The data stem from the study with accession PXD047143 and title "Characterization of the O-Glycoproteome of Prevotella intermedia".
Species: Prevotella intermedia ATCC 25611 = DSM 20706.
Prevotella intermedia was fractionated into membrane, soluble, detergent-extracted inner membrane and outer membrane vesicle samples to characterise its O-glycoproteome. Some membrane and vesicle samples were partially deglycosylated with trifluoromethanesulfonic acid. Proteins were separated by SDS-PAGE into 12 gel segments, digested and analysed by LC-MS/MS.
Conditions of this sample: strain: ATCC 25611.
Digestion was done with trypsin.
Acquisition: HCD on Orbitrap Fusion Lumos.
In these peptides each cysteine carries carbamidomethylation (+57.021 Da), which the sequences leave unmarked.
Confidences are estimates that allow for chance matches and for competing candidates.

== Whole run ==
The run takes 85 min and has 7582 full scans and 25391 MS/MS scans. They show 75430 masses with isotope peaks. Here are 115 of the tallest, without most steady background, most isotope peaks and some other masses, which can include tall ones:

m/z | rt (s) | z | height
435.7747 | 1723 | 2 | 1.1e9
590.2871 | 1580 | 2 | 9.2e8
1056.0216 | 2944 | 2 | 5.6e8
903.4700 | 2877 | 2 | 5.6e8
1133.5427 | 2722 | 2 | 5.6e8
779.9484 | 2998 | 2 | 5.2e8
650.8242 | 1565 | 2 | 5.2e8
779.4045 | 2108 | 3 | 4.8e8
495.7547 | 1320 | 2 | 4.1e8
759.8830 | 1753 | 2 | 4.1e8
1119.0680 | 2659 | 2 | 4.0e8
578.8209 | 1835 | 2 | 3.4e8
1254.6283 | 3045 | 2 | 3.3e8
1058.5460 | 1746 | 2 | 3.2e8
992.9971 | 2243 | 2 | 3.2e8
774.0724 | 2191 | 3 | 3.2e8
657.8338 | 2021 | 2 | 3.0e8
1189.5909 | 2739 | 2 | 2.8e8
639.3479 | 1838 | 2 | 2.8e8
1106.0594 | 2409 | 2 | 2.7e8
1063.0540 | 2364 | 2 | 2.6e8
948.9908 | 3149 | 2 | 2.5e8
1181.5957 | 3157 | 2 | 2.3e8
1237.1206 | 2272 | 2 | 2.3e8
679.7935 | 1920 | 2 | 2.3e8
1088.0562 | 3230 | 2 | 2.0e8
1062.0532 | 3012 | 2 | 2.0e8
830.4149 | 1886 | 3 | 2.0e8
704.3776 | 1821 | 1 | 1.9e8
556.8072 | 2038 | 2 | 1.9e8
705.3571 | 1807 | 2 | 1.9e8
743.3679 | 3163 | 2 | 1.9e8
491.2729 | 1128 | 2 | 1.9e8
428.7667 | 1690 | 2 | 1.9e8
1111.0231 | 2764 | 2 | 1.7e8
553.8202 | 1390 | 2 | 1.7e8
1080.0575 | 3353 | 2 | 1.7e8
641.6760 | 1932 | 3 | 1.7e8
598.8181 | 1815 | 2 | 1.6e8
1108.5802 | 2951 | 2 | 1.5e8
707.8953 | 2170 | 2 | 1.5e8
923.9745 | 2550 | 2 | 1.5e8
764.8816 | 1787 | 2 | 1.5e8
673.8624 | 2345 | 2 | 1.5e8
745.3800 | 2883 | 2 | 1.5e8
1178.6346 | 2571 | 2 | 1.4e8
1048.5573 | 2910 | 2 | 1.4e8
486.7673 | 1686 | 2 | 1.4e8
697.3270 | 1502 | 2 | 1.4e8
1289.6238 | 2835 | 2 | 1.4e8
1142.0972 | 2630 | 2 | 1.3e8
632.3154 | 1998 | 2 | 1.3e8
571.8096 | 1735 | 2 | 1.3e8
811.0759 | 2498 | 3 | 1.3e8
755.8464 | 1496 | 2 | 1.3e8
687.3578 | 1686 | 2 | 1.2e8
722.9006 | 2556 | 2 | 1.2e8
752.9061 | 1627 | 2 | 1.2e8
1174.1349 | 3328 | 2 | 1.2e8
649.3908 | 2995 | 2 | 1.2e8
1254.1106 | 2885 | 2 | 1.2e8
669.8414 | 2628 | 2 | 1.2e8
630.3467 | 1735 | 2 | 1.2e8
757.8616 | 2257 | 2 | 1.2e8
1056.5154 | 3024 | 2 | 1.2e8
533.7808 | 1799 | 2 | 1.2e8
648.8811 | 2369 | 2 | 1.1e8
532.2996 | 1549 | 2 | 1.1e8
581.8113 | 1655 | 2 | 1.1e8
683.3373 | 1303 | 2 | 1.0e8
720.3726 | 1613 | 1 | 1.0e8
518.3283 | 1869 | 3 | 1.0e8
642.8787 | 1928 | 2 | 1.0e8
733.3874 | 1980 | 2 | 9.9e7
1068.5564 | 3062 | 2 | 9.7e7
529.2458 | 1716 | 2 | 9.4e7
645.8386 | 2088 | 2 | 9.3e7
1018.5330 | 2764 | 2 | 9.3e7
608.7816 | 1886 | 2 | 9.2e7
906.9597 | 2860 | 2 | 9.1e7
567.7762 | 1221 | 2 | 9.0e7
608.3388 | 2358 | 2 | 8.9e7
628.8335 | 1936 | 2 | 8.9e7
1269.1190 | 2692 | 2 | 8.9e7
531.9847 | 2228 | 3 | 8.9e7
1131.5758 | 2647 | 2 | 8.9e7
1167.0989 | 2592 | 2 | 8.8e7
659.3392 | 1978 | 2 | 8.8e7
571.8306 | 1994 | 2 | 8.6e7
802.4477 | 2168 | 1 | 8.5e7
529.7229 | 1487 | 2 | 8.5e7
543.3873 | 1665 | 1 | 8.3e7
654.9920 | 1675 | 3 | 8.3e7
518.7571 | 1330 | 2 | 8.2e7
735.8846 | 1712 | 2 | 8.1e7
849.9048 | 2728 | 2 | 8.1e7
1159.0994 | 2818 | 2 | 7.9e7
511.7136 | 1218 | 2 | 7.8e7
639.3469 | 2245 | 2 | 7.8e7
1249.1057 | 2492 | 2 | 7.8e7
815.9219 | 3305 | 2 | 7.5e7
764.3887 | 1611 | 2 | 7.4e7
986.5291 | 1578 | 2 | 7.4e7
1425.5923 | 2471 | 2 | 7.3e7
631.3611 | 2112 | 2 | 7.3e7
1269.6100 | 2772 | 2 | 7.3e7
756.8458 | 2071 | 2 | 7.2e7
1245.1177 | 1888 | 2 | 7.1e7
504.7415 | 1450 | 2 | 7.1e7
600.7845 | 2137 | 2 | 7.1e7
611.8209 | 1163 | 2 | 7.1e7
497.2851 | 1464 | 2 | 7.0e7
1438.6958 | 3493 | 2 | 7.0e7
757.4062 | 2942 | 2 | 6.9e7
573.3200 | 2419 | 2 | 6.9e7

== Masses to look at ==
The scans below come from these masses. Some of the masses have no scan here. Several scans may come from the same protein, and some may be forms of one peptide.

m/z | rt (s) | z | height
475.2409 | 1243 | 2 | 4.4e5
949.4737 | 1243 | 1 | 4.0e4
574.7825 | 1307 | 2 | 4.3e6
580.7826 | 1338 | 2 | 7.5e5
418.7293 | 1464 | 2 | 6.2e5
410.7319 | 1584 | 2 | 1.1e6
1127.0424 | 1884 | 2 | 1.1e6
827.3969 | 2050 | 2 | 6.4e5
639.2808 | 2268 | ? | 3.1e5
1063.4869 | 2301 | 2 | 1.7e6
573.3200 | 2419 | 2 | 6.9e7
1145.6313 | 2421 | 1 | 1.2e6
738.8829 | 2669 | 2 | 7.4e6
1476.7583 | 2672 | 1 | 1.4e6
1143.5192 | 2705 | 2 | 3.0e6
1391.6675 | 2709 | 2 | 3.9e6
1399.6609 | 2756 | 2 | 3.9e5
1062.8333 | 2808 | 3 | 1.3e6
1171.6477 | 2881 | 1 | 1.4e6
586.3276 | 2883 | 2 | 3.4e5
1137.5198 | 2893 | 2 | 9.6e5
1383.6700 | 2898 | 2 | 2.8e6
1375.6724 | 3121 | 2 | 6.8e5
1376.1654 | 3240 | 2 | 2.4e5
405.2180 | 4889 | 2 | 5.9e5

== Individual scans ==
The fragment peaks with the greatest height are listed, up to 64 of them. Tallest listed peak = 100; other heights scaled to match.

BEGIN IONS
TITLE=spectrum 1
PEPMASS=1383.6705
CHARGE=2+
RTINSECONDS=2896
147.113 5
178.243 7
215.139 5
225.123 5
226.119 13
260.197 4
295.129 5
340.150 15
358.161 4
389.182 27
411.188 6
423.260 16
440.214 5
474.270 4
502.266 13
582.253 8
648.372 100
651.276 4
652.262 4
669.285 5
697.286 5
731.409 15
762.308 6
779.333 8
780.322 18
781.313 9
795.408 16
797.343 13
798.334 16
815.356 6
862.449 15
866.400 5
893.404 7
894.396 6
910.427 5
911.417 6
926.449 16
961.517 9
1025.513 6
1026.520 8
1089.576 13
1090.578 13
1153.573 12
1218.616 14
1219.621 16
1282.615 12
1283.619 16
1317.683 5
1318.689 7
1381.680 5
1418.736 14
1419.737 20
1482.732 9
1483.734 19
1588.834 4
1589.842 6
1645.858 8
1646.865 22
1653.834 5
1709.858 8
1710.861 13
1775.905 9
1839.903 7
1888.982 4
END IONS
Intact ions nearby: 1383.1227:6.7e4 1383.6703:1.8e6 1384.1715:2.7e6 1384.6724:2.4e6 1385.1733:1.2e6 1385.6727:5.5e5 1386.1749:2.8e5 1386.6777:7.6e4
Fragment assignments: y1 = 147.113; a2 = 215.139; b2-H2O = 225.123; int. PQ = 226.119; y2 = 260.197; b3-H2O = 340.150; b3 = 358.161; int. PQY = 389.182; b4-H2O = 411.188; y3 = 423.260; int. PQYI = 502.266; b6-H2O = 582.253; y5 = 648.372; y6-CH4SO = 731.409; y6 = 795.408; b8-H2O = 797.343; b8 = 815.356; y7-CH4SO = 862.449; b9-H2O = 910.427; b9-NH3 = 911.417; y7 = 926.449; y8-CH4SO = 961.517; y8 = 1025.513; y10-CH4SO = 1089.576; y10-CH4SO isotope = 1090.578; y10 = 1153.573; y11-CH4SO = 1218.616; y11-CH4SO isotope = 1219.621; y11 = 1282.615; y11 isotope = 1283.619; y12-CH4SO = 1317.683; y12-CH4SO isotope = 1318.689; y12 = 1381.680; y13-CH4SO = 1418.736; y13-CH4SO isotope = 1419.737; y13 = 1482.732; y15-CH4SO = 1588.834; y15-CH4SO isotope = 1589.842; y16-CH4SO = 1645.858; y16 = 1709.858; y16 isotope = 1710.861
Candidates:
- ELDANGNTLEGGITVEGAVMM(ox)PQYIK (98%)
Protein: Trigger factor (tig, A0A2D3NDJ2)

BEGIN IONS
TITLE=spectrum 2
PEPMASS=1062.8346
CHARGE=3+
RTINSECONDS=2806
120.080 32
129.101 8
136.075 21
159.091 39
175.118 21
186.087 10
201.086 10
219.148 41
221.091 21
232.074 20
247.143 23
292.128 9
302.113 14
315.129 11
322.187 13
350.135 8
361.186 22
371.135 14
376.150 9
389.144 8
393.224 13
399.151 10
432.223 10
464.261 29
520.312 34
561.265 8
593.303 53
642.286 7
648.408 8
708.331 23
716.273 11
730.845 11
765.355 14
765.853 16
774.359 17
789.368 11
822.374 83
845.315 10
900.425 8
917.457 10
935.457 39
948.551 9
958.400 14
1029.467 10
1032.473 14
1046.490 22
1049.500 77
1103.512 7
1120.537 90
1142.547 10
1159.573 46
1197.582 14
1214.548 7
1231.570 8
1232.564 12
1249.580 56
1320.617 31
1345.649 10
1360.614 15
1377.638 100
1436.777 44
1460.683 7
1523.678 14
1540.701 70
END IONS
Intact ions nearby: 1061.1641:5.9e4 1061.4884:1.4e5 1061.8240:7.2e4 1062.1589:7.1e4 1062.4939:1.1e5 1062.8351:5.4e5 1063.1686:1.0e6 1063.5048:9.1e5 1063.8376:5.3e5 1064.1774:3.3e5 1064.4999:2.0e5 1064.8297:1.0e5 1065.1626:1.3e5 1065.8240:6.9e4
Fragment assignments: Imm-F = 120.080; Imm-Y = 136.075; Imm-W = 159.091; y1 = 175.118; int. NA = 186.087; int. AE = 201.086; a2 = 219.148; int. YG = 221.091; b2 = 247.143; int. YGA = 292.128; int. WD = 302.113; int. NAE = 315.129; y2 = 322.187; b3 = 361.186; int. WDS-H2O = 371.135; int. WDS = 389.144; y3 = 393.224; b4 = 432.223; y4 = 464.261; b5 = 561.265; y5 = 593.303; y6 = 708.331; b12²⁺ = 730.845; b13-H2O²⁺ = 765.355; b13-NH3²⁺ = 765.853; b13²⁺ = 774.359; y7 = 822.374; b8-NH3 = 900.425; y8 = 935.457; b9-NH3 = 1029.467; y9-NH3 = 1032.473; b9 = 1046.490; y9 = 1049.500; y10-NH3 = 1103.512; y10 = 1120.537; b10-NH3 = 1142.547; b10 = 1159.573; y11-H2O = 1231.570; y11-NH3 = 1232.564; y11 = 1249.580; y12 = 1320.617; b11 = 1345.649; y13-NH3 = 1360.614; y13 = 1377.638; b12 = 1460.683; y14-NH3 = 1523.678; y14 = 1540.701
Candidates:
- FVNAENNKELWDSVYGAEANINDEAAFR (99%)
Protein: Trigger factor (tig, A0A2D3NDJ2)

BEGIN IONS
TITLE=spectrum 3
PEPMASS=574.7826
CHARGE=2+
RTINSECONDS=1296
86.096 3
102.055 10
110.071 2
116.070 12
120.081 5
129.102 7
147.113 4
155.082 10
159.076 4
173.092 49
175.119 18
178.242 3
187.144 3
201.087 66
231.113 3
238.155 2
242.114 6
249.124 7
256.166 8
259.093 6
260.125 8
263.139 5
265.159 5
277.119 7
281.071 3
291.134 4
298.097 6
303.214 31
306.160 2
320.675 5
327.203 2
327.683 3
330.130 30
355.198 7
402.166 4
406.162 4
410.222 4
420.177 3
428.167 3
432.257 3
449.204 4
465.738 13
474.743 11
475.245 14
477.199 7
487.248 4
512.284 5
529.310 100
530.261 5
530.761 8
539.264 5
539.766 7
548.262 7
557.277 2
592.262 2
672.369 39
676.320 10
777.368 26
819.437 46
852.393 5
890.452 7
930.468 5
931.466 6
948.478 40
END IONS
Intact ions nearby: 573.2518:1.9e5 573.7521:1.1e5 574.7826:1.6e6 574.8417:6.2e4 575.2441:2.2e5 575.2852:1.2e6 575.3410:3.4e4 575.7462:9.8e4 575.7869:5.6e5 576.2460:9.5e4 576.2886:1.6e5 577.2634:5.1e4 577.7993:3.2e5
Fragment assignments: Imm-E = 102.055; Imm-F = 120.081; a2 = 173.092; y1 = 175.119; b2 = 201.087; int. EF-CO = 249.124; int. EE = 259.093; int. FE(me)-CO = 263.139; y4²⁺ = 265.159; int. EF = 277.119; int. FE(me) = 291.134; y2 = 303.214; y5-H2O²⁺ = 327.683; b3 = 330.130; int. PEK = 355.198; int. EFE(me)-H2O = 402.166; int. EEF = 406.162; y6²⁺ = 410.222; int. EFE(me) = 420.177; y3 = 432.257; a4 = 449.204; y7-H2O²⁺ = 465.738; y7²⁺ = 474.743; b4 = 477.199; y4-NH3 = 512.284; y4 = 529.310; y8-H2O²⁺ = 530.261; y8²⁺ = 539.264; y5 = 672.369; y6 = 819.437; y7-H2O = 930.468; y7-H2O isotope = 931.466; y7 = 948.478
Candidates:
- AEEFE(me)PEKR (90%)
Protein: Trigger factor (tig, A0A2D3NDJ2)

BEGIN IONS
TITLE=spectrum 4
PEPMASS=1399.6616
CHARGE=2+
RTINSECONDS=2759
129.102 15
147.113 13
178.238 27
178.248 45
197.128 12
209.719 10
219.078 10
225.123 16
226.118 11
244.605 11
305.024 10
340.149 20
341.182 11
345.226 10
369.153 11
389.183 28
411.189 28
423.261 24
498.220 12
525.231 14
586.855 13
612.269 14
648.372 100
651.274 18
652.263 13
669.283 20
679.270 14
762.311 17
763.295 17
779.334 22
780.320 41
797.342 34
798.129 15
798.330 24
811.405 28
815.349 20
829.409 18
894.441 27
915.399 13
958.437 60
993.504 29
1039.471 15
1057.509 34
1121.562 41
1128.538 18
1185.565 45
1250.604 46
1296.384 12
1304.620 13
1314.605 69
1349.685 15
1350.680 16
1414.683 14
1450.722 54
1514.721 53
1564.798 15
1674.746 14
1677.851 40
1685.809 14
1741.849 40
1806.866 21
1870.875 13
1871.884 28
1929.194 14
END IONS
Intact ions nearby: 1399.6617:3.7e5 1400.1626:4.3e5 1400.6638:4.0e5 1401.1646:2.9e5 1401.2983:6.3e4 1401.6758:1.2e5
Fragment assignments: y1-H2O = 129.102; y1 = 147.113; b2-H2O = 225.123; int. PQ = 226.118; b3-H2O = 340.149; int. PQY = 389.183; b4-H2O = 411.189; y3 = 423.261; b5-H2O = 525.231; y5 = 648.372; b8-H2O = 797.342; b8-NH3 = 798.330; y6 = 811.405; b8 = 815.349; y7-CH4SO = 894.441; y7 = 958.437; y8-CH4SO = 993.504; b10-H2O = 1039.471; y8 = 1057.509; y10-CH4SO = 1121.562; y9 = 1128.538; y10 = 1185.565; y11-CH4SO = 1250.604; y11 = 1314.605; y12-CH4SO = 1349.685; y12-CH4SO isotope = 1350.680; y13-CH4SO = 1450.722; y13 = 1514.721; y16-CH4SO = 1677.851; y17 = 1870.875; y17 isotope = 1871.884
Candidates:
- ELDANGNTLEGGITVEGAVM(ox)M(diox)PQYIK (40%)
Protein: Trigger factor (tig, A0A2D3NDJ2), if the peptide is right

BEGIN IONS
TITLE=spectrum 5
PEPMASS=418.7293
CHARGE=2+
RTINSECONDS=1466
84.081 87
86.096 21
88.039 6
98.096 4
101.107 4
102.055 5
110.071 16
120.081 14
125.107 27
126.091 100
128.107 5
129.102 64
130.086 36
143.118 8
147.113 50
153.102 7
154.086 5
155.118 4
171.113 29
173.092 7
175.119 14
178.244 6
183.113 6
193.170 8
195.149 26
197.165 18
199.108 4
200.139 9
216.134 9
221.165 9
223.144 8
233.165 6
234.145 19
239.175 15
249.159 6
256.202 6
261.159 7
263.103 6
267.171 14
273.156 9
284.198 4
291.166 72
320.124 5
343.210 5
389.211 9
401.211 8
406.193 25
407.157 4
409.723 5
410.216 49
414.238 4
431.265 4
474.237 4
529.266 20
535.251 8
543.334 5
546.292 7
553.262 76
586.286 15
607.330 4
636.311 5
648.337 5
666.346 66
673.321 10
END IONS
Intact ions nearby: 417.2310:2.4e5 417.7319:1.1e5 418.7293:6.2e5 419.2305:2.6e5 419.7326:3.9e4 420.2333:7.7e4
Fragment assignments: Imm-K-NH3 = 84.081; Imm-L/I = 86.096; Imm-D = 88.039; Imm-K = 101.107; Imm-F = 120.081; y1-H2O = 129.102; y1-NH3 = 130.086; a1 = 143.118; y1 = 147.113; b1 = 171.113; y2-H2O = 216.134; int. LF-CO = 233.165; y2 = 234.145; a2 = 256.202; int. LF = 261.159; int. FD = 263.103; b2-NH3 = 267.171; y3-H2O = 273.156; b2 = 284.198; y3 = 291.166; int. FDG = 320.124; y4 = 406.193; int. FDGS = 407.157; prec-H2O²⁺ = 409.723; prec-NH3²⁺ = 410.216; b3-NH3 = 414.238; b3 = 431.265; b4-NH3 = 529.266; y5-H2O = 535.251; b4 = 546.292; y5 = 553.262; b5-NH3 = 586.286; y6-H2O = 648.337; y6 = 666.346; b6-NH3 = 673.321
Candidates:
- (ac)-KLFDGSK (90%)
Protein: Trigger factor (tig, A0A2D3NDJ2)

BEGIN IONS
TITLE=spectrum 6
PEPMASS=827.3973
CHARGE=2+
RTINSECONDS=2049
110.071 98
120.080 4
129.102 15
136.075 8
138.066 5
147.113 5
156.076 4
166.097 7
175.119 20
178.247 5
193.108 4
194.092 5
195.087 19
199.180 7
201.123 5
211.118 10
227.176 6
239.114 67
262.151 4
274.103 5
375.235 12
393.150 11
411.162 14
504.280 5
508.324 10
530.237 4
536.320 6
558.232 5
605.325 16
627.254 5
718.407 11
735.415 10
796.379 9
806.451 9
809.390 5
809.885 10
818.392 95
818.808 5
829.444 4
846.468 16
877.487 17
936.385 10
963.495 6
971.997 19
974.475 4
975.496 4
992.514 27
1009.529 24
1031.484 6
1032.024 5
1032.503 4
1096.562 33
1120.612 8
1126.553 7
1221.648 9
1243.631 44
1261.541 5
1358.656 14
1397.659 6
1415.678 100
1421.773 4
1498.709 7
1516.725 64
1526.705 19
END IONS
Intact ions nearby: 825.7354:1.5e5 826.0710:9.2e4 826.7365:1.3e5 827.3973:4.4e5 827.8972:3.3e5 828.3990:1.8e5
Fragment assignments: Imm-H = 110.071; Imm-F = 120.080; Imm-Y = 136.075; y1 = 175.119; int. IS = 201.123; a2 = 211.118; b2 = 239.114; y2 = 262.151; int. TGD = 274.103; y3 = 375.235; b4-H2O = 393.150; b4 = 411.162; y4 = 504.280; a5 = 530.237; b5 = 558.232; y5 = 605.325; b6-H2O = 627.254; y6 = 718.407; prec-H2O²⁺ = 818.392; y7-NH3 = 829.444; y7 = 846.468; b8 = 936.385; y8 = 1009.529; y9 = 1096.562; y10 = 1243.631; b11-H2O = 1261.541; y11 = 1358.656; y12-H2O = 1397.659; y12 = 1415.678; y13-H2O = 1498.709; y13 = 1516.725
Candidates:
- HTGDFSYQITEISR (99%)
Protein: Trigger factor (tig, A0A2D3NDJ2)

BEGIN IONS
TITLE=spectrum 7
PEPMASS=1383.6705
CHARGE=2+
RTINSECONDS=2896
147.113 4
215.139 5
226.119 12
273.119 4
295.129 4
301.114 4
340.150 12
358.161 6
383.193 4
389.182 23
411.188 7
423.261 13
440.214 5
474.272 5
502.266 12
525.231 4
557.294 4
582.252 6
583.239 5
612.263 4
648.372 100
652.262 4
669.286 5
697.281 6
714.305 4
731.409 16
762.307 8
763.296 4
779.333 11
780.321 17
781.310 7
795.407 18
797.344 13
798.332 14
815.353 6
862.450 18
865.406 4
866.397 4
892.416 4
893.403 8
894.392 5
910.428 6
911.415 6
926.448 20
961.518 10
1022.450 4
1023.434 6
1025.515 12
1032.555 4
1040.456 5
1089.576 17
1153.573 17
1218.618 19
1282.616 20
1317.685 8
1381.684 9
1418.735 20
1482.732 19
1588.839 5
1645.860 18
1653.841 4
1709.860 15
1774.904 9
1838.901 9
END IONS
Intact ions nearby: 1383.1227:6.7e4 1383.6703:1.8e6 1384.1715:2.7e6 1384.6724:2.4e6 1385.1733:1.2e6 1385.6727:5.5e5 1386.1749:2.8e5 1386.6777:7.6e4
The same precursor as scan 1 and at about the same time. Shared peaks include scan 1's y6, y7, y8, y10, y11, y12, y13 and y16.
Fragment assignments: y1 = 147.113; a2 = 215.139; int. PQ = 226.119; int. GNT = 273.119; int. DAN = 301.114; b3-H2O = 340.150; b3 = 358.161; int. PQY = 389.182; b4-H2O = 411.188; y3 = 423.261; int. PQYI = 502.266; b5-H2O = 525.231; b6-H2O = 582.252; b6-NH3 = 583.239; y5 = 648.372; b7-NH3 = 697.281; b7 = 714.305; y6-CH4SO = 731.409; y6 = 795.407; b8-H2O = 797.344; b8-NH3 = 798.332; b8 = 815.353; y7-CH4SO = 862.450; b9-H2O = 910.428; b9-NH3 = 911.415; y7 = 926.448; y8-CH4SO = 961.518; y8 = 1025.515; y9-CH4SO = 1032.555; b10-NH3 = 1040.456; y10-CH4SO = 1089.576; y10 = 1153.573; y11-CH4SO = 1218.618; y11 = 1282.616; y12-CH4SO = 1317.685; y12 = 1381.684; y13-CH4SO = 1418.735; y13 = 1482.732; y15-CH4SO = 1588.839; y16-CH4SO = 1645.860; y16 = 1709.860; y17-CH4SO = 1774.904; y17 = 1838.901
Candidates:
- ELDANGNTLEGGITVEGAVMM(ox)PQYIK (98%)
Protein: Trigger factor (tig, A0A2D3NDJ2)

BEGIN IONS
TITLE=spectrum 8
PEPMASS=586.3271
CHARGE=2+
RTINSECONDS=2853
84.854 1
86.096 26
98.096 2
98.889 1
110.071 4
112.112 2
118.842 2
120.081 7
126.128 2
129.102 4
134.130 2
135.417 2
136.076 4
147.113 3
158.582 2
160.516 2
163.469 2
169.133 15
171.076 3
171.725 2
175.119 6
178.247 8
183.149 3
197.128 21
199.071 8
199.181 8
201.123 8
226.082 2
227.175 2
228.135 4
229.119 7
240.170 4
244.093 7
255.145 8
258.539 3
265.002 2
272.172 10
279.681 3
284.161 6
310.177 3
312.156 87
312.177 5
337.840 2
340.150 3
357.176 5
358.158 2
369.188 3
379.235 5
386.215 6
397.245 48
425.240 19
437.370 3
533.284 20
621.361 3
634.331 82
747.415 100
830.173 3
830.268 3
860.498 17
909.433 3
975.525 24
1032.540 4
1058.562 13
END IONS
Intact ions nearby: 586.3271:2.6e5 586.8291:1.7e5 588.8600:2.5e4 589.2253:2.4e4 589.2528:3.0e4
Fragment assignments: Imm-L/I = 86.096; a1 = 112.112; Imm-F = 120.081; a2 = 169.133; y1 = 175.119; b2 = 197.128; int. II-CO = 199.181; int. DI-CO = 201.123; int. II = 227.175; int. DI = 229.119; y2-NH3 = 255.145; y2 = 272.172; a3 = 284.161; b3 = 312.156; y3-NH3 = 369.188; y3 = 386.215; a4 = 397.245; b4 = 425.240; y4 = 533.284; b6-H2O = 621.361; y5 = 634.331; y6 = 747.415; y7 = 860.498; y8 = 975.525; y9 = 1032.540
Candidates:
- (+26)-LGDIITFNPR (85%)
Protein: Trigger factor (tig, A0A2D3NDJ2)

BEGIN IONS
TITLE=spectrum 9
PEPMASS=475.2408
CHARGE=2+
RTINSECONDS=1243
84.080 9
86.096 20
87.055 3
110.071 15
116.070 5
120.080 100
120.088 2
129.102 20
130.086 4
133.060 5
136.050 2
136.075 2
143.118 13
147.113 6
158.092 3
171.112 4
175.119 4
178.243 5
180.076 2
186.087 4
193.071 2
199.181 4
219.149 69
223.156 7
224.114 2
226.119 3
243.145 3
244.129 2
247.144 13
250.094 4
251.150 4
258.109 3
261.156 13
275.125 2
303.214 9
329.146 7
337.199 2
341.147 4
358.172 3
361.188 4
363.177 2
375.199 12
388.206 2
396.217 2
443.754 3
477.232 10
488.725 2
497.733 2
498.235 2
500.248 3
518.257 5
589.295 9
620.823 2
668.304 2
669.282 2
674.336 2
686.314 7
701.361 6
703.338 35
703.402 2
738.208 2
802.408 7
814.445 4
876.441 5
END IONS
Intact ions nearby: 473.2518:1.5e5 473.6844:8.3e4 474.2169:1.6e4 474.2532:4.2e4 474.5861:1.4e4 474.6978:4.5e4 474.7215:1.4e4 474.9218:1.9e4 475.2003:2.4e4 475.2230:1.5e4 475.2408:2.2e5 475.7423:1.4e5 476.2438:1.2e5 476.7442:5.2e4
Fragment assignments: Imm-K-NH3 = 84.080; Imm-N = 87.055; Imm-F = 120.080; y1-H2O = 129.102; y1-NH3 = 130.086; y1 = 147.113; int. NA-CO = 158.092; int. NA = 186.087; a2 = 219.149; y2-H2O = 243.145; y2-NH3 = 244.129; b2 = 247.144; int. E(me)N = 258.109; y2 = 261.156; int. NAE(me) = 329.146; y3-NH3 = 358.172; b3 = 361.188; y3 = 375.199; y4-H2O = 500.248; y4 = 518.257; y5 = 589.295; y6-NH3 = 686.314; y6 = 703.338; y7 = 802.408
Candidates:
- FVNAE(me)NNK (90%)
Protein: Trigger factor (tig, A0A2D3NDJ2)

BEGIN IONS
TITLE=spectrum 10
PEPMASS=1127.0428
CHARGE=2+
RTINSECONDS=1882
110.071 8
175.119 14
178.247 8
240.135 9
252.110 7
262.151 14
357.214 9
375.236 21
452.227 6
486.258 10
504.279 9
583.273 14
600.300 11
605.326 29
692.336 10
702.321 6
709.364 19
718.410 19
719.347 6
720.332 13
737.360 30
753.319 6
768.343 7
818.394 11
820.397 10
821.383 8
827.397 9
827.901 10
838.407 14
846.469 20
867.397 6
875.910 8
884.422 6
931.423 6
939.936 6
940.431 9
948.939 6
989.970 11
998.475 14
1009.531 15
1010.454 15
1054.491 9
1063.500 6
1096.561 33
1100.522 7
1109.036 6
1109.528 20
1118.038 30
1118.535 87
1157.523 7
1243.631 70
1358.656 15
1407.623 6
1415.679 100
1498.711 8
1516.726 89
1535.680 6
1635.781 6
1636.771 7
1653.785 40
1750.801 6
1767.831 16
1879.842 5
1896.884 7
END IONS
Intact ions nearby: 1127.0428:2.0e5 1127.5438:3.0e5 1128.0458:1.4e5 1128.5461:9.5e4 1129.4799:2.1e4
Compared with scan 6, this peptide measures about 599.29 Da heavier. Recurring here: that scan's y6, y7, y8, y9, y10, y11, y12 and y13. Shifted by that mass: that scan's b2 to 838.407 (b7 here), b4 to 1010.454 (b9 here), b5 to 1157.523 (b10 here), b8 to 1535.680 (b13 here).
Fragment assignments: Imm-H = 110.071; y1 = 175.119; b2-H2O = 240.135; int. NH = 252.110; y2 = 262.151; b3 = 357.214; y3 = 375.236; b4 = 486.258; y4 = 504.279; b5-NH3 = 583.273; b5 = 600.300; y5 = 605.326; a6 = 709.364; y6 = 718.410; b6-H2O = 719.347; b6-NH3 = 720.332; b6 = 737.360; b13²⁺ = 768.343; y14-H2O²⁺ = 818.394; b7-H2O = 820.397; b7-NH3 = 821.383; y14²⁺ = 827.397; y14²⁺ isotope = 827.901; b7 = 838.407; y7 = 846.469; y15-NH3²⁺ = 875.910; y15²⁺ = 884.422; b16-NH3²⁺ = 931.423; b16²⁺ = 939.936; y16-NH3²⁺ = 940.431; y16²⁺ = 948.939; y17-NH3²⁺ = 989.970; y17²⁺ = 998.475; y8 = 1009.531; b9 = 1010.454; y18-NH3²⁺ = 1054.491; y9 = 1096.561; prec-H2O²⁺ = 1118.038; prec-NH3²⁺ = 1118.535; b10 = 1157.523; y10 = 1243.631; y11 = 1358.656; b12 = 1407.623; y12 = 1415.679; y13-H2O = 1498.711; y13 = 1516.726; b13 = 1535.680; y14-H2O = 1635.781; y14-NH3 = 1636.771; y14 = 1653.785; y15-NH3 = 1750.801; y15 = 1767.831; y16-NH3 = 1879.842; y16 = 1896.884
Candidates:
- KEVENHTGDFSYQITEISR (99%)
Protein: Trigger factor (tig, A0A2D3NDJ2)

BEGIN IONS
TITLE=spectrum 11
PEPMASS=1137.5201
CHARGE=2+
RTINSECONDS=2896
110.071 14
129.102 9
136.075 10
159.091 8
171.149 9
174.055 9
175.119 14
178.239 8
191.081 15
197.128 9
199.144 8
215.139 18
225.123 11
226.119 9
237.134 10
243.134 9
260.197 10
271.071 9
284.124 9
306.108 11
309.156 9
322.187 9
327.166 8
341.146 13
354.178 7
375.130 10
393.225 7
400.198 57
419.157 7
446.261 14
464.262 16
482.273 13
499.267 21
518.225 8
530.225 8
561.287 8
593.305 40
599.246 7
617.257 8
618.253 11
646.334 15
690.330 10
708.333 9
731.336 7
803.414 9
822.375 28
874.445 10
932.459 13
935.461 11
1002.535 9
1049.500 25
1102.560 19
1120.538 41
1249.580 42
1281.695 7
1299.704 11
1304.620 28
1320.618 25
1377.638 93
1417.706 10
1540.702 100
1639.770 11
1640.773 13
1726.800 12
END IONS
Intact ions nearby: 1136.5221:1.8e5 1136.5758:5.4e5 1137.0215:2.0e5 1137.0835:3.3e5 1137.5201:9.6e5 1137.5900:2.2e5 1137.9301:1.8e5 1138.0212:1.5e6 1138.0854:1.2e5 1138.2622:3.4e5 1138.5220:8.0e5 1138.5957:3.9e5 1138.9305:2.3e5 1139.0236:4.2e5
Relative to scan 2, this peptide measures about 912.46 Da lighter. Recurring here: scan 2's y7, y8, y9, y10, y11, y12, y13 and y14.
Fragment assignments: Imm-Y = 136.075; Imm-W = 159.091; y1 = 175.119; a2 = 215.139; b2-H2O = 225.123; b2 = 243.134; int. W(kyn)D = 306.108; y2 = 322.187; y3 = 393.225; y4 = 464.262; b4-H2O = 530.225; y5 = 593.305; b5-H2O = 617.257; y6 = 708.333; y7 = 822.375; y8 = 935.461; y9 = 1049.500; y10 = 1120.538; y11 = 1249.580; y12 = 1320.618; y13 = 1377.638; y14 = 1540.702; y15 = 1639.770; y15 isotope = 1640.773; y16 = 1726.800
Candidates:
- ELW(kyn)DSVYGAEANINDEAAFR (90%)
Protein: Trigger factor (tig, A0A2D3NDJ2)

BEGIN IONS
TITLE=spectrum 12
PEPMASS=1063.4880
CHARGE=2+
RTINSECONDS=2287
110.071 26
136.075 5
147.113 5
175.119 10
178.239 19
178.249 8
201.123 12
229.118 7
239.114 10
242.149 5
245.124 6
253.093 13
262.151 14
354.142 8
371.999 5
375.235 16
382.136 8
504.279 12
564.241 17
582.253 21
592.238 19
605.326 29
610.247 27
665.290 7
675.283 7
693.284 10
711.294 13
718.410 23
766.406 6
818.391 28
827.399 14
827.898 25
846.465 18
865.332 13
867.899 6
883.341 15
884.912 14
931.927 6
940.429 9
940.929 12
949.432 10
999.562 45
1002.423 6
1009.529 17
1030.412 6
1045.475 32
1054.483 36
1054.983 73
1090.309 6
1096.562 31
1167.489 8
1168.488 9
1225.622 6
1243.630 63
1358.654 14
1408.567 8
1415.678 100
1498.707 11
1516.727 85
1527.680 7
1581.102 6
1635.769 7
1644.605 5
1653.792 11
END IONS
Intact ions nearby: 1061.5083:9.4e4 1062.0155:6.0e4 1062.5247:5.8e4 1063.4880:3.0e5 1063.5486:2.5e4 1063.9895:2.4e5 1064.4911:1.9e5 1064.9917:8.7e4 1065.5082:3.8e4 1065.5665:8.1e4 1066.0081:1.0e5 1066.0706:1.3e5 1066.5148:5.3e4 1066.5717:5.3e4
Compared with scan 10, this peptide measures about 127.11 Da lighter. Shared peaks include scan 10's y8, y9, y10, y11, y12, y13, y14 and y14²⁺. Moved by the same mass: that scan's b6 to 610.247 (b5 here), b7 to 711.294 (b6 here), b9 to 883.341 (b8 here), b10 to 1030.412 (b9 here), b13 to 1408.567 (b12 here).
Fragment assignments: Imm-H = 110.071; Imm-Y = 136.075; y1 = 175.119; a2 = 201.123; b2 = 229.118; int. HT = 239.114; int. QI = 242.149; y2-NH3 = 245.124; int. N(deam)H = 253.093; y2 = 262.151; int. N(deam)HT = 354.142; y3 = 375.235; int. EN(deam)H = 382.136; y4 = 504.279; a5 = 582.253; b5-H2O = 592.238; y5 = 605.326; b5 = 610.247; b6-H2O = 693.284; b6 = 711.294; y6 = 718.410; y14-H2O²⁺ = 818.391; y14²⁺ = 827.399; y14²⁺ isotope = 827.898; y7 = 846.465; b8-H2O = 865.332; b8 = 883.341; y15²⁺ = 884.912; y16-H2O²⁺ = 940.429; y16-H2O²⁺ isotope = 940.929; y16²⁺ = 949.432; a9 = 1002.423; y8 = 1009.529; b9 = 1030.412; prec-H2O²⁺ = 1054.483; prec-NH3²⁺ = 1054.983; y9 = 1096.562; y10-H2O = 1225.622; y10 = 1243.630; y11 = 1358.654; b12 = 1408.567; y12 = 1415.678; y13-H2O = 1498.707; y13 = 1516.727; y14-H2O = 1635.769; y14 = 1653.792
Candidates:
- EVEN(deam)HTGDFSYQITEISR (99%)
Protein: Trigger factor (tig, A0A2D3NDJ2)

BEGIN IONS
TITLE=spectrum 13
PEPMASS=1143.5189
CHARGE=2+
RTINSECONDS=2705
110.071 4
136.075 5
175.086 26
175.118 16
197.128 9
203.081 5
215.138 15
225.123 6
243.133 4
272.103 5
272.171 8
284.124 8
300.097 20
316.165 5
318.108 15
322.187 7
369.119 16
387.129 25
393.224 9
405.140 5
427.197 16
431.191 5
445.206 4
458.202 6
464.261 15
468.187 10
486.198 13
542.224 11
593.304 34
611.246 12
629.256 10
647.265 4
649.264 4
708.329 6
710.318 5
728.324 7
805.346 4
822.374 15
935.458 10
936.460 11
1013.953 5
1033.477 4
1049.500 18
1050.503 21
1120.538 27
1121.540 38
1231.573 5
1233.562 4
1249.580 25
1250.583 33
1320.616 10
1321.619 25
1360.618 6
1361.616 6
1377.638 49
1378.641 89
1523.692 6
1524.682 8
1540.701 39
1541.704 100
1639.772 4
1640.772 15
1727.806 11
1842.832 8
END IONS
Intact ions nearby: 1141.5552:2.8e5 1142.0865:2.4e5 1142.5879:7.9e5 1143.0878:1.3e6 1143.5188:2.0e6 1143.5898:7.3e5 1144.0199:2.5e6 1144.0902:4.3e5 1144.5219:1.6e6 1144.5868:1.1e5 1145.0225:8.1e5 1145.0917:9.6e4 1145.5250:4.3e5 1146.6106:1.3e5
Compared with scan 11, the neutral mass is about 12.00 Da heavier. Recurring here: that scan's y8, y9, y10, y11, y12, y13, y14 and y15.
Fragment assignments: Imm-Y = 136.075; y1 = 175.118; a2 = 215.138; b2-H2O = 225.123; b2 = 243.133; int. LW(ox) = 316.165; int. W(ox)D = 318.108; y2 = 322.187; int. W(ox)DS-H2O = 387.129; y3 = 393.224; int. W(ox)DS = 405.140; b3-H2O = 427.197; int. LW(ox)D = 431.191; b3 = 445.206; y4 = 464.261; b4-H2O = 542.224; y5 = 593.304; b5-H2O = 629.256; b5 = 647.265; y6 = 708.329; b6-H2O = 728.324; y7-NH3 = 805.346; y7 = 822.374; y8 = 935.458; y8 isotope = 936.460; y9 = 1049.500; y9 isotope = 1050.503; y10 = 1120.538; y11-H2O = 1231.573; y11 = 1249.580; y11 isotope = 1250.583; y12 = 1320.616; y13-NH3 = 1360.618; y13-NH3 isotope = 1361.616; y13 = 1377.638; y14 = 1540.701; y15 = 1639.772
Candidates:
- ELW(ox)DSVYGAEANINDEAAFR (90%)
Protein: Trigger factor (tig, A0A2D3NDJ2)

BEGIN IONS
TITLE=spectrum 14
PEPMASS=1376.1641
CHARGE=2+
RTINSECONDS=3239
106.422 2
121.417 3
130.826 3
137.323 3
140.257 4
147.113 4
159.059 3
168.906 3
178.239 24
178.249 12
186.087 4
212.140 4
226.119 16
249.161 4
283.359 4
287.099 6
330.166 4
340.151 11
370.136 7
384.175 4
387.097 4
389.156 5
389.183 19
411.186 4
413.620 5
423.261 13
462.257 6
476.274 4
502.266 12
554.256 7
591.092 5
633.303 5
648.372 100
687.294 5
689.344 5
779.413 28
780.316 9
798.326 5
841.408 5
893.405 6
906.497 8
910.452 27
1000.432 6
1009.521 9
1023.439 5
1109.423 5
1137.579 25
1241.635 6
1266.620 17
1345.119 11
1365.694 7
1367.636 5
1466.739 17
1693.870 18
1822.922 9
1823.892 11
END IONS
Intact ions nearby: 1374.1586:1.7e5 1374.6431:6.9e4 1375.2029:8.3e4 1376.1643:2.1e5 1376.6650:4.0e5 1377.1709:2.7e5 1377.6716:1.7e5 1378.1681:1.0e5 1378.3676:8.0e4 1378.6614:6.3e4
Compared with scan 1, this peptide measures about 15.01 Da lighter. The peaks in common include scan 1's y1, y3 and y5.
Fragment assignments: y1 = 147.113; int. PQ = 226.119; int. N(deam)GN = 287.099; a3 = 330.166; b3-H2O = 340.151; int. PQY = 389.183; b4-H2O = 411.186; y3 = 423.261; int. PQYI = 502.266; y5 = 648.372; y6 = 779.413; b8-H2O = 798.326; y7 = 910.452; y8 = 1009.521; y10 = 1137.579; y11 = 1266.620; y12 = 1365.694; y13 = 1466.739; y16 = 1693.870; y17 = 1822.922
Candidates:
- ELDAN(deam)GNTLEGGITVEGAVMMPQYIK (75%)
- ELDANGN(deam)TLEGGITVEGAVMMPQYIK (15%)
Protein: Trigger factor (tig, A0A2D3NDJ2)

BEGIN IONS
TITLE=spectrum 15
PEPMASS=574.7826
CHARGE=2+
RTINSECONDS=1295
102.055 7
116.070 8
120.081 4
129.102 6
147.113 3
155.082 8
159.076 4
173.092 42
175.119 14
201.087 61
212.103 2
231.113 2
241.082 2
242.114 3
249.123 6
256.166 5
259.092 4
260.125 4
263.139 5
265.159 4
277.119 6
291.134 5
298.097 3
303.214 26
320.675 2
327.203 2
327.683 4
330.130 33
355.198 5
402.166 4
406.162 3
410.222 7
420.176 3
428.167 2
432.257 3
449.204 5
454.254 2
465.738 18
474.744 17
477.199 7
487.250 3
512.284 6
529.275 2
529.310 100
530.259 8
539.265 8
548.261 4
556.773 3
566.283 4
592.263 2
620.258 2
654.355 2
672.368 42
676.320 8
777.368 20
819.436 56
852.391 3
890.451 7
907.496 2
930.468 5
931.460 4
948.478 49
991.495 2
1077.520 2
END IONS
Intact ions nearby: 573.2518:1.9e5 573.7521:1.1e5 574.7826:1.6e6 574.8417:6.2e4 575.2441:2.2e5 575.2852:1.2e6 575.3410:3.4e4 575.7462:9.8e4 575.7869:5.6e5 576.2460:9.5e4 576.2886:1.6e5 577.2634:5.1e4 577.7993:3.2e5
Same precursor as scan 3 and at about the same time. Shared peaks include scan 3's y4, y4²⁺, y5, y6, y6²⁺, y7, y7²⁺ and y8²⁺.
Fragment assignments: Imm-E = 102.055; Imm-F = 120.081; a2 = 173.092; y1 = 175.119; b2 = 201.087; int. EE-H2O = 241.082; int. EF-CO = 249.123; int. EE = 259.092; int. FE(me)-CO = 263.139; y4²⁺ = 265.159; int. EF = 277.119; int. FE(me) = 291.134; y2 = 303.214; y5-H2O²⁺ = 327.683; b3 = 330.130; int. PEK = 355.198; int. EFE(me)-H2O = 402.166; int. EEF = 406.162; y6²⁺ = 410.222; int. EFE(me) = 420.176; y3 = 432.257; a4 = 449.204; y7-H2O²⁺ = 465.738; y7²⁺ = 474.744; b4 = 477.199; y4-NH3 = 512.284; y4 = 529.310; y8-H2O²⁺ = 530.259; y8²⁺ = 539.265; a5 = 592.263; b5 = 620.258; y5-H2O = 654.355; y5 = 672.368; y6 = 819.436; y7-H2O = 930.468; y7-NH3 = 931.460; y7 = 948.478; y8 = 1077.520
Candidates:
- AEEFE(me)PEKR (90%)
Protein: Trigger factor (tig, A0A2D3NDJ2)

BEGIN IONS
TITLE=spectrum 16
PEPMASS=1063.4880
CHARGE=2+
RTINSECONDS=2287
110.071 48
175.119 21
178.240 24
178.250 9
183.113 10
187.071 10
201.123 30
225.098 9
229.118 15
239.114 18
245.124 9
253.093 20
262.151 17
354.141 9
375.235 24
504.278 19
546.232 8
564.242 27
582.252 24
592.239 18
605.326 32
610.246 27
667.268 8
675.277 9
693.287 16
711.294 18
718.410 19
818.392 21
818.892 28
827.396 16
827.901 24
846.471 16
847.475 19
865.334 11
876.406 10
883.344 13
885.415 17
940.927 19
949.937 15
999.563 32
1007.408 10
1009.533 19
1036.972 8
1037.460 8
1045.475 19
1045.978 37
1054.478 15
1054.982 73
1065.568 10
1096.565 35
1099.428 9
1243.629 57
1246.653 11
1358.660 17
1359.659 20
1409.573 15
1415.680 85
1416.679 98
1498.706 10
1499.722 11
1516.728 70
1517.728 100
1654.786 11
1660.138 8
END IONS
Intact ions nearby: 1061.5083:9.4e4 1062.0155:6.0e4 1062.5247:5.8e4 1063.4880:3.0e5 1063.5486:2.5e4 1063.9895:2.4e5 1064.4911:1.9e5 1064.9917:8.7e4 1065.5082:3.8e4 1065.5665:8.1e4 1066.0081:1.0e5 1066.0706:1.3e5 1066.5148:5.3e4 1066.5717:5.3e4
Same precursor as scan 12 and at about the same time. Recurring here: scan 12's y7, y8, y9, y10, y11, y12, y13 and y14²⁺.
Fragment assignments: Imm-H = 110.071; y1 = 175.119; a2 = 201.123; int. N(deam)H-CO = 225.098; b2 = 229.118; int. HT = 239.114; y2-NH3 = 245.124; int. N(deam)H = 253.093; y2 = 262.151; int. N(deam)HT = 354.141; y3 = 375.235; y4 = 504.278; a5 = 582.252; b5-H2O = 592.239; y5 = 605.326; b5 = 610.246; b6-H2O = 693.287; b6 = 711.294; y6 = 718.410; y14-H2O²⁺ = 818.392; y14-NH3²⁺ = 818.892; y14²⁺ = 827.396; y14²⁺ isotope = 827.901; y7 = 846.471; b8-H2O = 865.334; b8 = 883.344; y16-NH3²⁺ = 940.927; y8 = 1009.533; prec-H2O²⁺ = 1054.478; prec-NH3²⁺ = 1054.982; y9 = 1096.565; b10-H2O = 1099.428; y10 = 1243.629; y11 = 1358.660; y11 isotope = 1359.659; y12 = 1415.680; y12 isotope = 1416.679; y13-H2O = 1498.706; y13 = 1516.728; y13 isotope = 1517.728
Candidates:
- EVEN(deam)HTGDFSYQITEISR (95%)
Protein: Trigger factor (tig, A0A2D3NDJ2)

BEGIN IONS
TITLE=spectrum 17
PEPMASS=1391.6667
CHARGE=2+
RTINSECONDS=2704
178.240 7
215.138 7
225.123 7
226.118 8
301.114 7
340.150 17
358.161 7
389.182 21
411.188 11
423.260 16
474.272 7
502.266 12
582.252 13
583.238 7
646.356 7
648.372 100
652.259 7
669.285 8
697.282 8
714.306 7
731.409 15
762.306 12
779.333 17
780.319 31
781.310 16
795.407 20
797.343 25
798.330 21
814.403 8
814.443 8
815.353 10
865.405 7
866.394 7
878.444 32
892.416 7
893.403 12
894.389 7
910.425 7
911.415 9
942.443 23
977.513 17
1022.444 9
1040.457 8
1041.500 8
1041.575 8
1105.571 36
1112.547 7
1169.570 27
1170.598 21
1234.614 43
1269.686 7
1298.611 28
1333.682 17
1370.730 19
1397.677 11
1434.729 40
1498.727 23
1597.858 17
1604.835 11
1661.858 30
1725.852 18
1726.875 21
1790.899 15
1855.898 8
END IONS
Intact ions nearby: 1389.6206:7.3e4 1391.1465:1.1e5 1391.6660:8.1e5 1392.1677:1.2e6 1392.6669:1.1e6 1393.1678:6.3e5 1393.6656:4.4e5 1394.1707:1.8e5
Against scan 1, the neutral mass is about 15.99 Da heavier. Recurring here: that scan's b3, b8, y3, y5 and y6. Moved by the same mass: scan 1's y7 to 942.443, y10 to 1169.570, y11 to 1298.611, y12 to 1397.677, y13 to 1498.727.
Fragment assignments: a2 = 215.138; b2-H2O = 225.123; int. PQ = 226.118; int. DAN = 301.114; b3-H2O = 340.150; b3 = 358.161; int. PQY = 389.182; b4-H2O = 411.188; y3 = 423.260; int. PQYI = 502.266; b6-H2O = 582.252; b6-NH3 = 583.238; y5 = 648.372; b7-NH3 = 697.282; b7 = 714.306; y6-CH4SO = 731.409; y6 = 795.407; b8-H2O = 797.343; b8-NH3 = 798.330; b8 = 815.353; y7-CH4SO = 878.444; b9-H2O = 910.425; b9-NH3 = 911.415; y7 = 942.443; y8-CH4SO = 977.513; b10-NH3 = 1040.457; y10-CH4SO = 1105.571; y9 = 1112.547; y10 = 1169.570; y11-CH4SO = 1234.614; y11 = 1298.611; y12-CH4SO = 1333.682; y12 = 1397.677; y13-CH4SO = 1434.729; y13 = 1498.727; y15-CH4SO = 1604.835; y16-CH4SO = 1661.858; y16 = 1725.852; y17-CH4SO = 1790.899
Candidates:
- ELDANGNTLEGGITVEGAVM(ox)M(ox)PQYIK (99%)
Protein: Trigger factor (tig, A0A2D3NDJ2)

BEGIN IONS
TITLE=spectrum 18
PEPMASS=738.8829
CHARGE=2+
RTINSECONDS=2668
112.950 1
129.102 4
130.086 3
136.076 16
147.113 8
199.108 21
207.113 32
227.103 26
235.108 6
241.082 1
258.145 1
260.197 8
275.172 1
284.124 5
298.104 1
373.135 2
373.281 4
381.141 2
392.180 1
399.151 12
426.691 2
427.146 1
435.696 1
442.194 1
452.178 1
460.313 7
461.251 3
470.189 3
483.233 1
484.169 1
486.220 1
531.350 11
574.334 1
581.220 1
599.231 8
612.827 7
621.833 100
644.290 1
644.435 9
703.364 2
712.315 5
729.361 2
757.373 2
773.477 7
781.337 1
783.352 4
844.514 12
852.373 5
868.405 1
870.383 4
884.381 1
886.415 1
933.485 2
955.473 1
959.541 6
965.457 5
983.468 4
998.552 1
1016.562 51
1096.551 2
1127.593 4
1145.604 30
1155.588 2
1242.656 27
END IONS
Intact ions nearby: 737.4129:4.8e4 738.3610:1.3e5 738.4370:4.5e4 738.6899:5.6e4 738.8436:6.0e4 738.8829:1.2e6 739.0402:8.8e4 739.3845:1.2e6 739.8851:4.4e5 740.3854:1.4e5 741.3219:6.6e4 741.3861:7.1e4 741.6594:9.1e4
Fragment assignments: y1-H2O = 129.102; y1-NH3 = 130.086; Imm-Y = 136.076; y1 = 147.113; int. PE-CO = 199.108; a2 = 207.113; int. PE = 227.103; b2 = 235.108; y2 = 260.197; int. PEG = 284.124; int. EGDA = 373.135; y3 = 373.281; int. PEGD = 399.151; y4 = 460.313; int. PEGDA = 470.189; y5 = 531.350; int. PEGDAE = 599.231; y12-H2O²⁺ = 612.827; y12²⁺ = 621.833; y6 = 644.435; y13²⁺ = 703.364; y7 = 773.477; y8 = 844.514; y9 = 959.541; y10-H2O = 998.552; y10 = 1016.562; y11-H2O = 1127.593; y11 = 1145.604; y12 = 1242.656
Candidates:
- AYPEGDAEIASLLK (99%)
Protein: Trigger factor (tig, A0A2D3NDJ2)

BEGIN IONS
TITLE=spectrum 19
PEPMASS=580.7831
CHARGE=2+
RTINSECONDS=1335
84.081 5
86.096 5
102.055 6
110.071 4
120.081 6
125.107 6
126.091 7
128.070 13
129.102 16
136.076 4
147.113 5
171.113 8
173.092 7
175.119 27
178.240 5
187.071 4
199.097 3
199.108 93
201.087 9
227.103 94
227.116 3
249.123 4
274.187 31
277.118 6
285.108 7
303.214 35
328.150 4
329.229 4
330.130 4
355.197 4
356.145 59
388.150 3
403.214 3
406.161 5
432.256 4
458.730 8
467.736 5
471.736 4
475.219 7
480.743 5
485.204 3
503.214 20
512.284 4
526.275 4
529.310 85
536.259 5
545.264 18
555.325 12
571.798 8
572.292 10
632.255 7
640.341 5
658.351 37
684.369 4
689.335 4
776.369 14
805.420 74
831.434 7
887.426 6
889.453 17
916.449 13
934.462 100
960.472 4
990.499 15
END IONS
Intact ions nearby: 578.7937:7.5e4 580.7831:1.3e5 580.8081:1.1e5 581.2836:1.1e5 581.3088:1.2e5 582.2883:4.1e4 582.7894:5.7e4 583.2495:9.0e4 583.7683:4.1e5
Against scan 3, this peptide measures about 12.00 Da heavier. Recurring here: scan 3's y1, y2, y3 and y4.
Fragment assignments: Imm-K-NH3 = 84.081; Imm-E = 102.055; Imm-F = 120.081; y1 = 175.119; a2 = 199.108; b2 = 227.103; int. EF-CO = 249.123; int. EF = 277.118; y2 = 303.214; a3 = 328.150; int. PEK = 355.197; b3 = 356.145; int. EEF-H2O = 388.150; y6²⁺ = 403.214; int. EEF = 406.161; y3 = 432.256; y7-H2O²⁺ = 458.730; y7²⁺ = 467.736; a4 = 475.219; b4-H2O = 485.204; b4 = 503.214; y4-NH3 = 512.284; y4 = 529.310; b5 = 632.255; y5-H2O = 640.341; y5 = 658.351; y6 = 805.420; y7-H2O = 916.449; y7 = 934.462
Candidates:
- (+26)-AEEFEPEKR (60%)
Protein: Trigger factor (tig, A0A2D3NDJ2), if the peptide is right

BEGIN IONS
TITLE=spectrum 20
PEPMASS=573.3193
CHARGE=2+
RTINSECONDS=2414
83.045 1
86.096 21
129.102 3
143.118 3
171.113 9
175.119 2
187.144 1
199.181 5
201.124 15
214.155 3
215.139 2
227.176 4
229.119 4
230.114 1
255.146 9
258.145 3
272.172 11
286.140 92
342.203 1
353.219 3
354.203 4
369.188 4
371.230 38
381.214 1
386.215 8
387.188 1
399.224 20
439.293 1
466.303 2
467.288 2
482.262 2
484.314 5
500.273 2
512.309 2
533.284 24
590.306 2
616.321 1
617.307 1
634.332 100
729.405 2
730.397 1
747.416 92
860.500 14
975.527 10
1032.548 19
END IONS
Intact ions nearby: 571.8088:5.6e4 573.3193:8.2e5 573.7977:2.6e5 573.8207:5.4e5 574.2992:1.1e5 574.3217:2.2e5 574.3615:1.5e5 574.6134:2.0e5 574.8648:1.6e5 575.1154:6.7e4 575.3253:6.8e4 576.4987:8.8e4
Relative to scan 8, the neutral mass is about 26.02 Da lighter. The peaks in common include that scan's y2, y3, y4, y5, y6, y7, y8 and y9. Moved by the same mass: that scan's b2 to 171.113, b3 to 286.140, b4 to 399.224.
Fragment assignments: Imm-L/I = 86.096; a2 = 143.118; b2 = 171.113; y1 = 175.119; int. IT-CO = 187.144; int. II-CO = 199.181; int. DI-CO = 201.124; int. IT = 215.139; int. II = 227.176; int. DI = 229.119; y2-NH3 = 255.146; a3 = 258.145; y2 = 272.172; b3 = 286.140; int. DII = 342.203; y3-NH3 = 369.188; a4 = 371.230; b4-H2O = 381.214; y3 = 386.215; b4 = 399.224; a5 = 484.314; b5 = 512.309; y4 = 533.284; y5-H2O = 616.321; y5-NH3 = 617.307; y5 = 634.332; y6-H2O = 729.405; y6 = 747.416; y7 = 860.500; y8 = 975.527; y9 = 1032.548
Candidates:
- LGDIITFNPR (99%)
Protein: Trigger factor (tig, A0A2D3NDJ2)

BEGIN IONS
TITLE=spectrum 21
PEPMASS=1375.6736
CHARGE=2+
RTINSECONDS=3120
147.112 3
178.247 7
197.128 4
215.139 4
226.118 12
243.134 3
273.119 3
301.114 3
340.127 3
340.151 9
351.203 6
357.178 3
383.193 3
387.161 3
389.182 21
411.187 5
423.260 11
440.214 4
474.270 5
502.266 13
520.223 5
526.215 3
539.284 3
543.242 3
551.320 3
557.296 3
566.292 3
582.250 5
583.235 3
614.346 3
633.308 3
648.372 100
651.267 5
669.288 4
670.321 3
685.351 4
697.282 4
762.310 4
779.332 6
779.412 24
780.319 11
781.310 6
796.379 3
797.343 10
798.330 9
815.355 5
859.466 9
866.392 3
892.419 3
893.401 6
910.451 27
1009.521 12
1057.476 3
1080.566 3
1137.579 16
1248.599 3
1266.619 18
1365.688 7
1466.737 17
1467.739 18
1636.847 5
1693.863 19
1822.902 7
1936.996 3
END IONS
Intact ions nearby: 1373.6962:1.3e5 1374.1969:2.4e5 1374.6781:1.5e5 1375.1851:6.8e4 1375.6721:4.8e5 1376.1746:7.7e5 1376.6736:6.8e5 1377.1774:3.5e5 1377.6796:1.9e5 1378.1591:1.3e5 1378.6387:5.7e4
Relative to scan 1, the neutral mass is about 15.99 Da lighter. Shared peaks include scan 1's b8, y1, y3 and y5. Moved by the same mass: scan 1's y6 to 779.412, y7 to 910.451, y8 to 1009.521, y10 to 1137.579, y11 to 1266.619.
Fragment assignments: y1 = 147.112; a2 = 215.139; int. PQ = 226.118; b2 = 243.134; int. GNT = 273.119; int. DAN = 301.114; b3-H2O = 340.151; int. LEGG = 357.178; int. NGNT = 387.161; int. PQY = 389.182; b4-H2O = 411.187; y3 = 423.260; int. PQYI = 502.266; int. MPQY = 520.223; b5-NH3 = 526.215; b5 = 543.242; y4 = 551.320; b6-H2O = 582.250; b6-NH3 = 583.235; y5 = 648.372; b7-NH3 = 697.282; y6 = 779.412; b8-H2O = 797.343; b8-NH3 = 798.330; b8 = 815.355; y7 = 910.451; y8 = 1009.521; b10 = 1057.476; y9 = 1080.566; y10 = 1137.579; y11 = 1266.619; y12 = 1365.688; y13 = 1466.737; y13 isotope = 1467.739; y15 = 1636.847; y16 = 1693.863; y17 = 1822.902
Candidates:
- ELDANGNTLEGGITVEGAVMMPQYIK (99%)
Protein: Trigger factor (tig, A0A2D3NDJ2)

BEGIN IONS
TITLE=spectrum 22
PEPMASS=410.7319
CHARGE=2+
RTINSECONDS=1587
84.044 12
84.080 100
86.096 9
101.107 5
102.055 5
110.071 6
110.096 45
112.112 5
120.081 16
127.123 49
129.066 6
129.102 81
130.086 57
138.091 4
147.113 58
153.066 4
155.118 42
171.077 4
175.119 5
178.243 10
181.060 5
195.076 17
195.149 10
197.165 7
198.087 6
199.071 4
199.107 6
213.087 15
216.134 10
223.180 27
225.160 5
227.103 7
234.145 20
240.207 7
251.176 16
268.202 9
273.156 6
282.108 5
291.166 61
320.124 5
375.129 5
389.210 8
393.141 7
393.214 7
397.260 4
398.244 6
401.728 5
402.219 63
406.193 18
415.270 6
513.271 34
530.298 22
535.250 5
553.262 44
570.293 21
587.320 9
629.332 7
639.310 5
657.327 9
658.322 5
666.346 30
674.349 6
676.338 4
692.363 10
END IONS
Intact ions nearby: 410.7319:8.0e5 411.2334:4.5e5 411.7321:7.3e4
Against scan 5, the neutral mass is about 15.99 Da lighter. Recurring here: that scan's y1, y2, y3, y4, y5 and y6. Moved by the same mass: that scan's b1 to 155.118, b2 to 268.202, b3 to 415.270, b4 to 530.298.
Fragment assignments: Imm-K-NH3 = 84.080; Imm-L/I = 86.096; Imm-K = 101.107; Imm-F = 120.081; a1 = 127.123; y1-H2O = 129.102; y1-NH3 = 130.086; y1 = 147.113; b1 = 155.118; y2-H2O = 216.134; y2 = 234.145; a2 = 240.207; b2-NH3 = 251.176; b2 = 268.202; y3-H2O = 273.156; y3 = 291.166; int. FDG = 320.124; b3-H2O = 397.260; b3-NH3 = 398.244; prec-H2O²⁺ = 401.728; prec-NH3²⁺ = 402.219; y4 = 406.193; b3 = 415.270; b4-NH3 = 513.271; b4 = 530.298; y5-H2O = 535.250; y5 = 553.262; b5-NH3 = 570.293; b5 = 587.320; b6-NH3 = 657.327; y6 = 666.346; b6 = 674.349
Candidates:
- (+26)-KLFDGSK (90%)
Protein: Trigger factor (tig, A0A2D3NDJ2)

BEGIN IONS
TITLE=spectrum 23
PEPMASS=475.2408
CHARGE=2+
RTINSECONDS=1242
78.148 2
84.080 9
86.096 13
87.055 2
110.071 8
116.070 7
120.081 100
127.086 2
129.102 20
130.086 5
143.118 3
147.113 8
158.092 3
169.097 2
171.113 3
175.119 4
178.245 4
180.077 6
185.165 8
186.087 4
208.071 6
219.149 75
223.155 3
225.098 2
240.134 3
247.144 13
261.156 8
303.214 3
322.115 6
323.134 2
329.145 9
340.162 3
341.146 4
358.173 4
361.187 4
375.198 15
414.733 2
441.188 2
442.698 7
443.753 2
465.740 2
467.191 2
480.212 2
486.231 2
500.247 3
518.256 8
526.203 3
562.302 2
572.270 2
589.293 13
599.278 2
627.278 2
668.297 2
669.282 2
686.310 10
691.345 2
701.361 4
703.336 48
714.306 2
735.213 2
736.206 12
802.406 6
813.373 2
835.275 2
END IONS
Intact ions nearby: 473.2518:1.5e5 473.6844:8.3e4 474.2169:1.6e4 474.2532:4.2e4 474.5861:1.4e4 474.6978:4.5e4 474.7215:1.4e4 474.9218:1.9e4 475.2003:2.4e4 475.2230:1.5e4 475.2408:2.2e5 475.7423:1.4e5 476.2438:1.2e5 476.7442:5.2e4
Same precursor as scan 9 and at about the same time. Recurring here: scan 9's b3, y1, y2, y3, y4, y5, y6 and y7.
Fragment assignments: Imm-K-NH3 = 84.080; Imm-N = 87.055; Imm-F = 120.081; y1-H2O = 129.102; y1-NH3 = 130.086; y1 = 147.113; int. NA-CO = 158.092; int. NA = 186.087; a2 = 219.149; b2 = 247.144; y2 = 261.156; int. NAE(me) = 329.145; y3-NH3 = 358.173; b3 = 361.187; y3 = 375.198; y4-H2O = 500.247; y4 = 518.256; y5-NH3 = 572.270; y5 = 589.293; y6-NH3 = 686.310; y6 = 703.336; y7 = 802.406
Candidates:
- FVNAE(me)NNK (90%)
Protein: Trigger factor (tig, A0A2D3NDJ2)

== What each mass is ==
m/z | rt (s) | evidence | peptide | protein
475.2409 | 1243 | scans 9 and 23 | FVNAE(me)NNK | tig
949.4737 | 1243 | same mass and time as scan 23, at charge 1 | FVNAE(me)NNK | tig
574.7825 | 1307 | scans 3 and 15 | AEEFE(me)PEKR | tig
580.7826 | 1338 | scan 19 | (+26)-AEEFEPEKR (uncertain) | tig, if the peptide is right
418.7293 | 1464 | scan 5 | (ac)-KLFDGSK | tig
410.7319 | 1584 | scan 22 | (+26)-KLFDGSK | tig
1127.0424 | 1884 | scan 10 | KEVENHTGDFSYQITEISR | tig
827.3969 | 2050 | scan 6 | HTGDFSYQITEISR | tig
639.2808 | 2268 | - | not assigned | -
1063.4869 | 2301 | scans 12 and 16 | EVEN(deam)HTGDFSYQITEISR | tig
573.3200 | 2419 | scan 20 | LGDIITFNPR | tig
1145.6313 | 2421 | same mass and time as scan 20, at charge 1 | LGDIITFNPR | tig
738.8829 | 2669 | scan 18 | AYPEGDAEIASLLK | tig
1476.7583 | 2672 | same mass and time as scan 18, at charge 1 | AYPEGDAEIASLLK | tig
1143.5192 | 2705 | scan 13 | ELW(ox)DSVYGAEANINDEAAFR | tig
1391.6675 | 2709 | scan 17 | ELDANGNTLEGGITVEGAVM(ox)M(ox)PQYIK | tig
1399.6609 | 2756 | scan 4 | ELDANGNTLEGGITVEGAVM(ox)M(diox)PQYIK (only a guess) | tig, if the peptide is right
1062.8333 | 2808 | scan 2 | FVNAENNKELWDSVYGAEANINDEAAFR | tig
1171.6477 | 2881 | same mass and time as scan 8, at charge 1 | (+26)-LGDIITFNPR | tig
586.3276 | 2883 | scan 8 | (+26)-LGDIITFNPR | tig
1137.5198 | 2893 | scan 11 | ELW(kyn)DSVYGAEANINDEAAFR | tig
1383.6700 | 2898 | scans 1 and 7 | ELDANGNTLEGGITVEGAVMM(ox)PQYIK | tig
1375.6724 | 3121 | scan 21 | ELDANGNTLEGGITVEGAVMMPQYIK | tig
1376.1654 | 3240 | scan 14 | ELDAN(deam)GNTLEGGITVEGAVMMPQYIK (uncertain) | tig
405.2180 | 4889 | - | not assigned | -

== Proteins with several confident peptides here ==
- Scans 1, 2, 3, 5, 6, 7, 8, 9, 10, 11, 12, 13, 14, 15, 16, 17, 18, 20, 21, 22 and 23: 11 peptides of Trigger factor (tig, A0A2D3NDJ2). These scans cover residues 158-166, 175-200, 206-222, 224-237 and 241-287 of its 480 residues. Scans 4 and 19 may belong here too.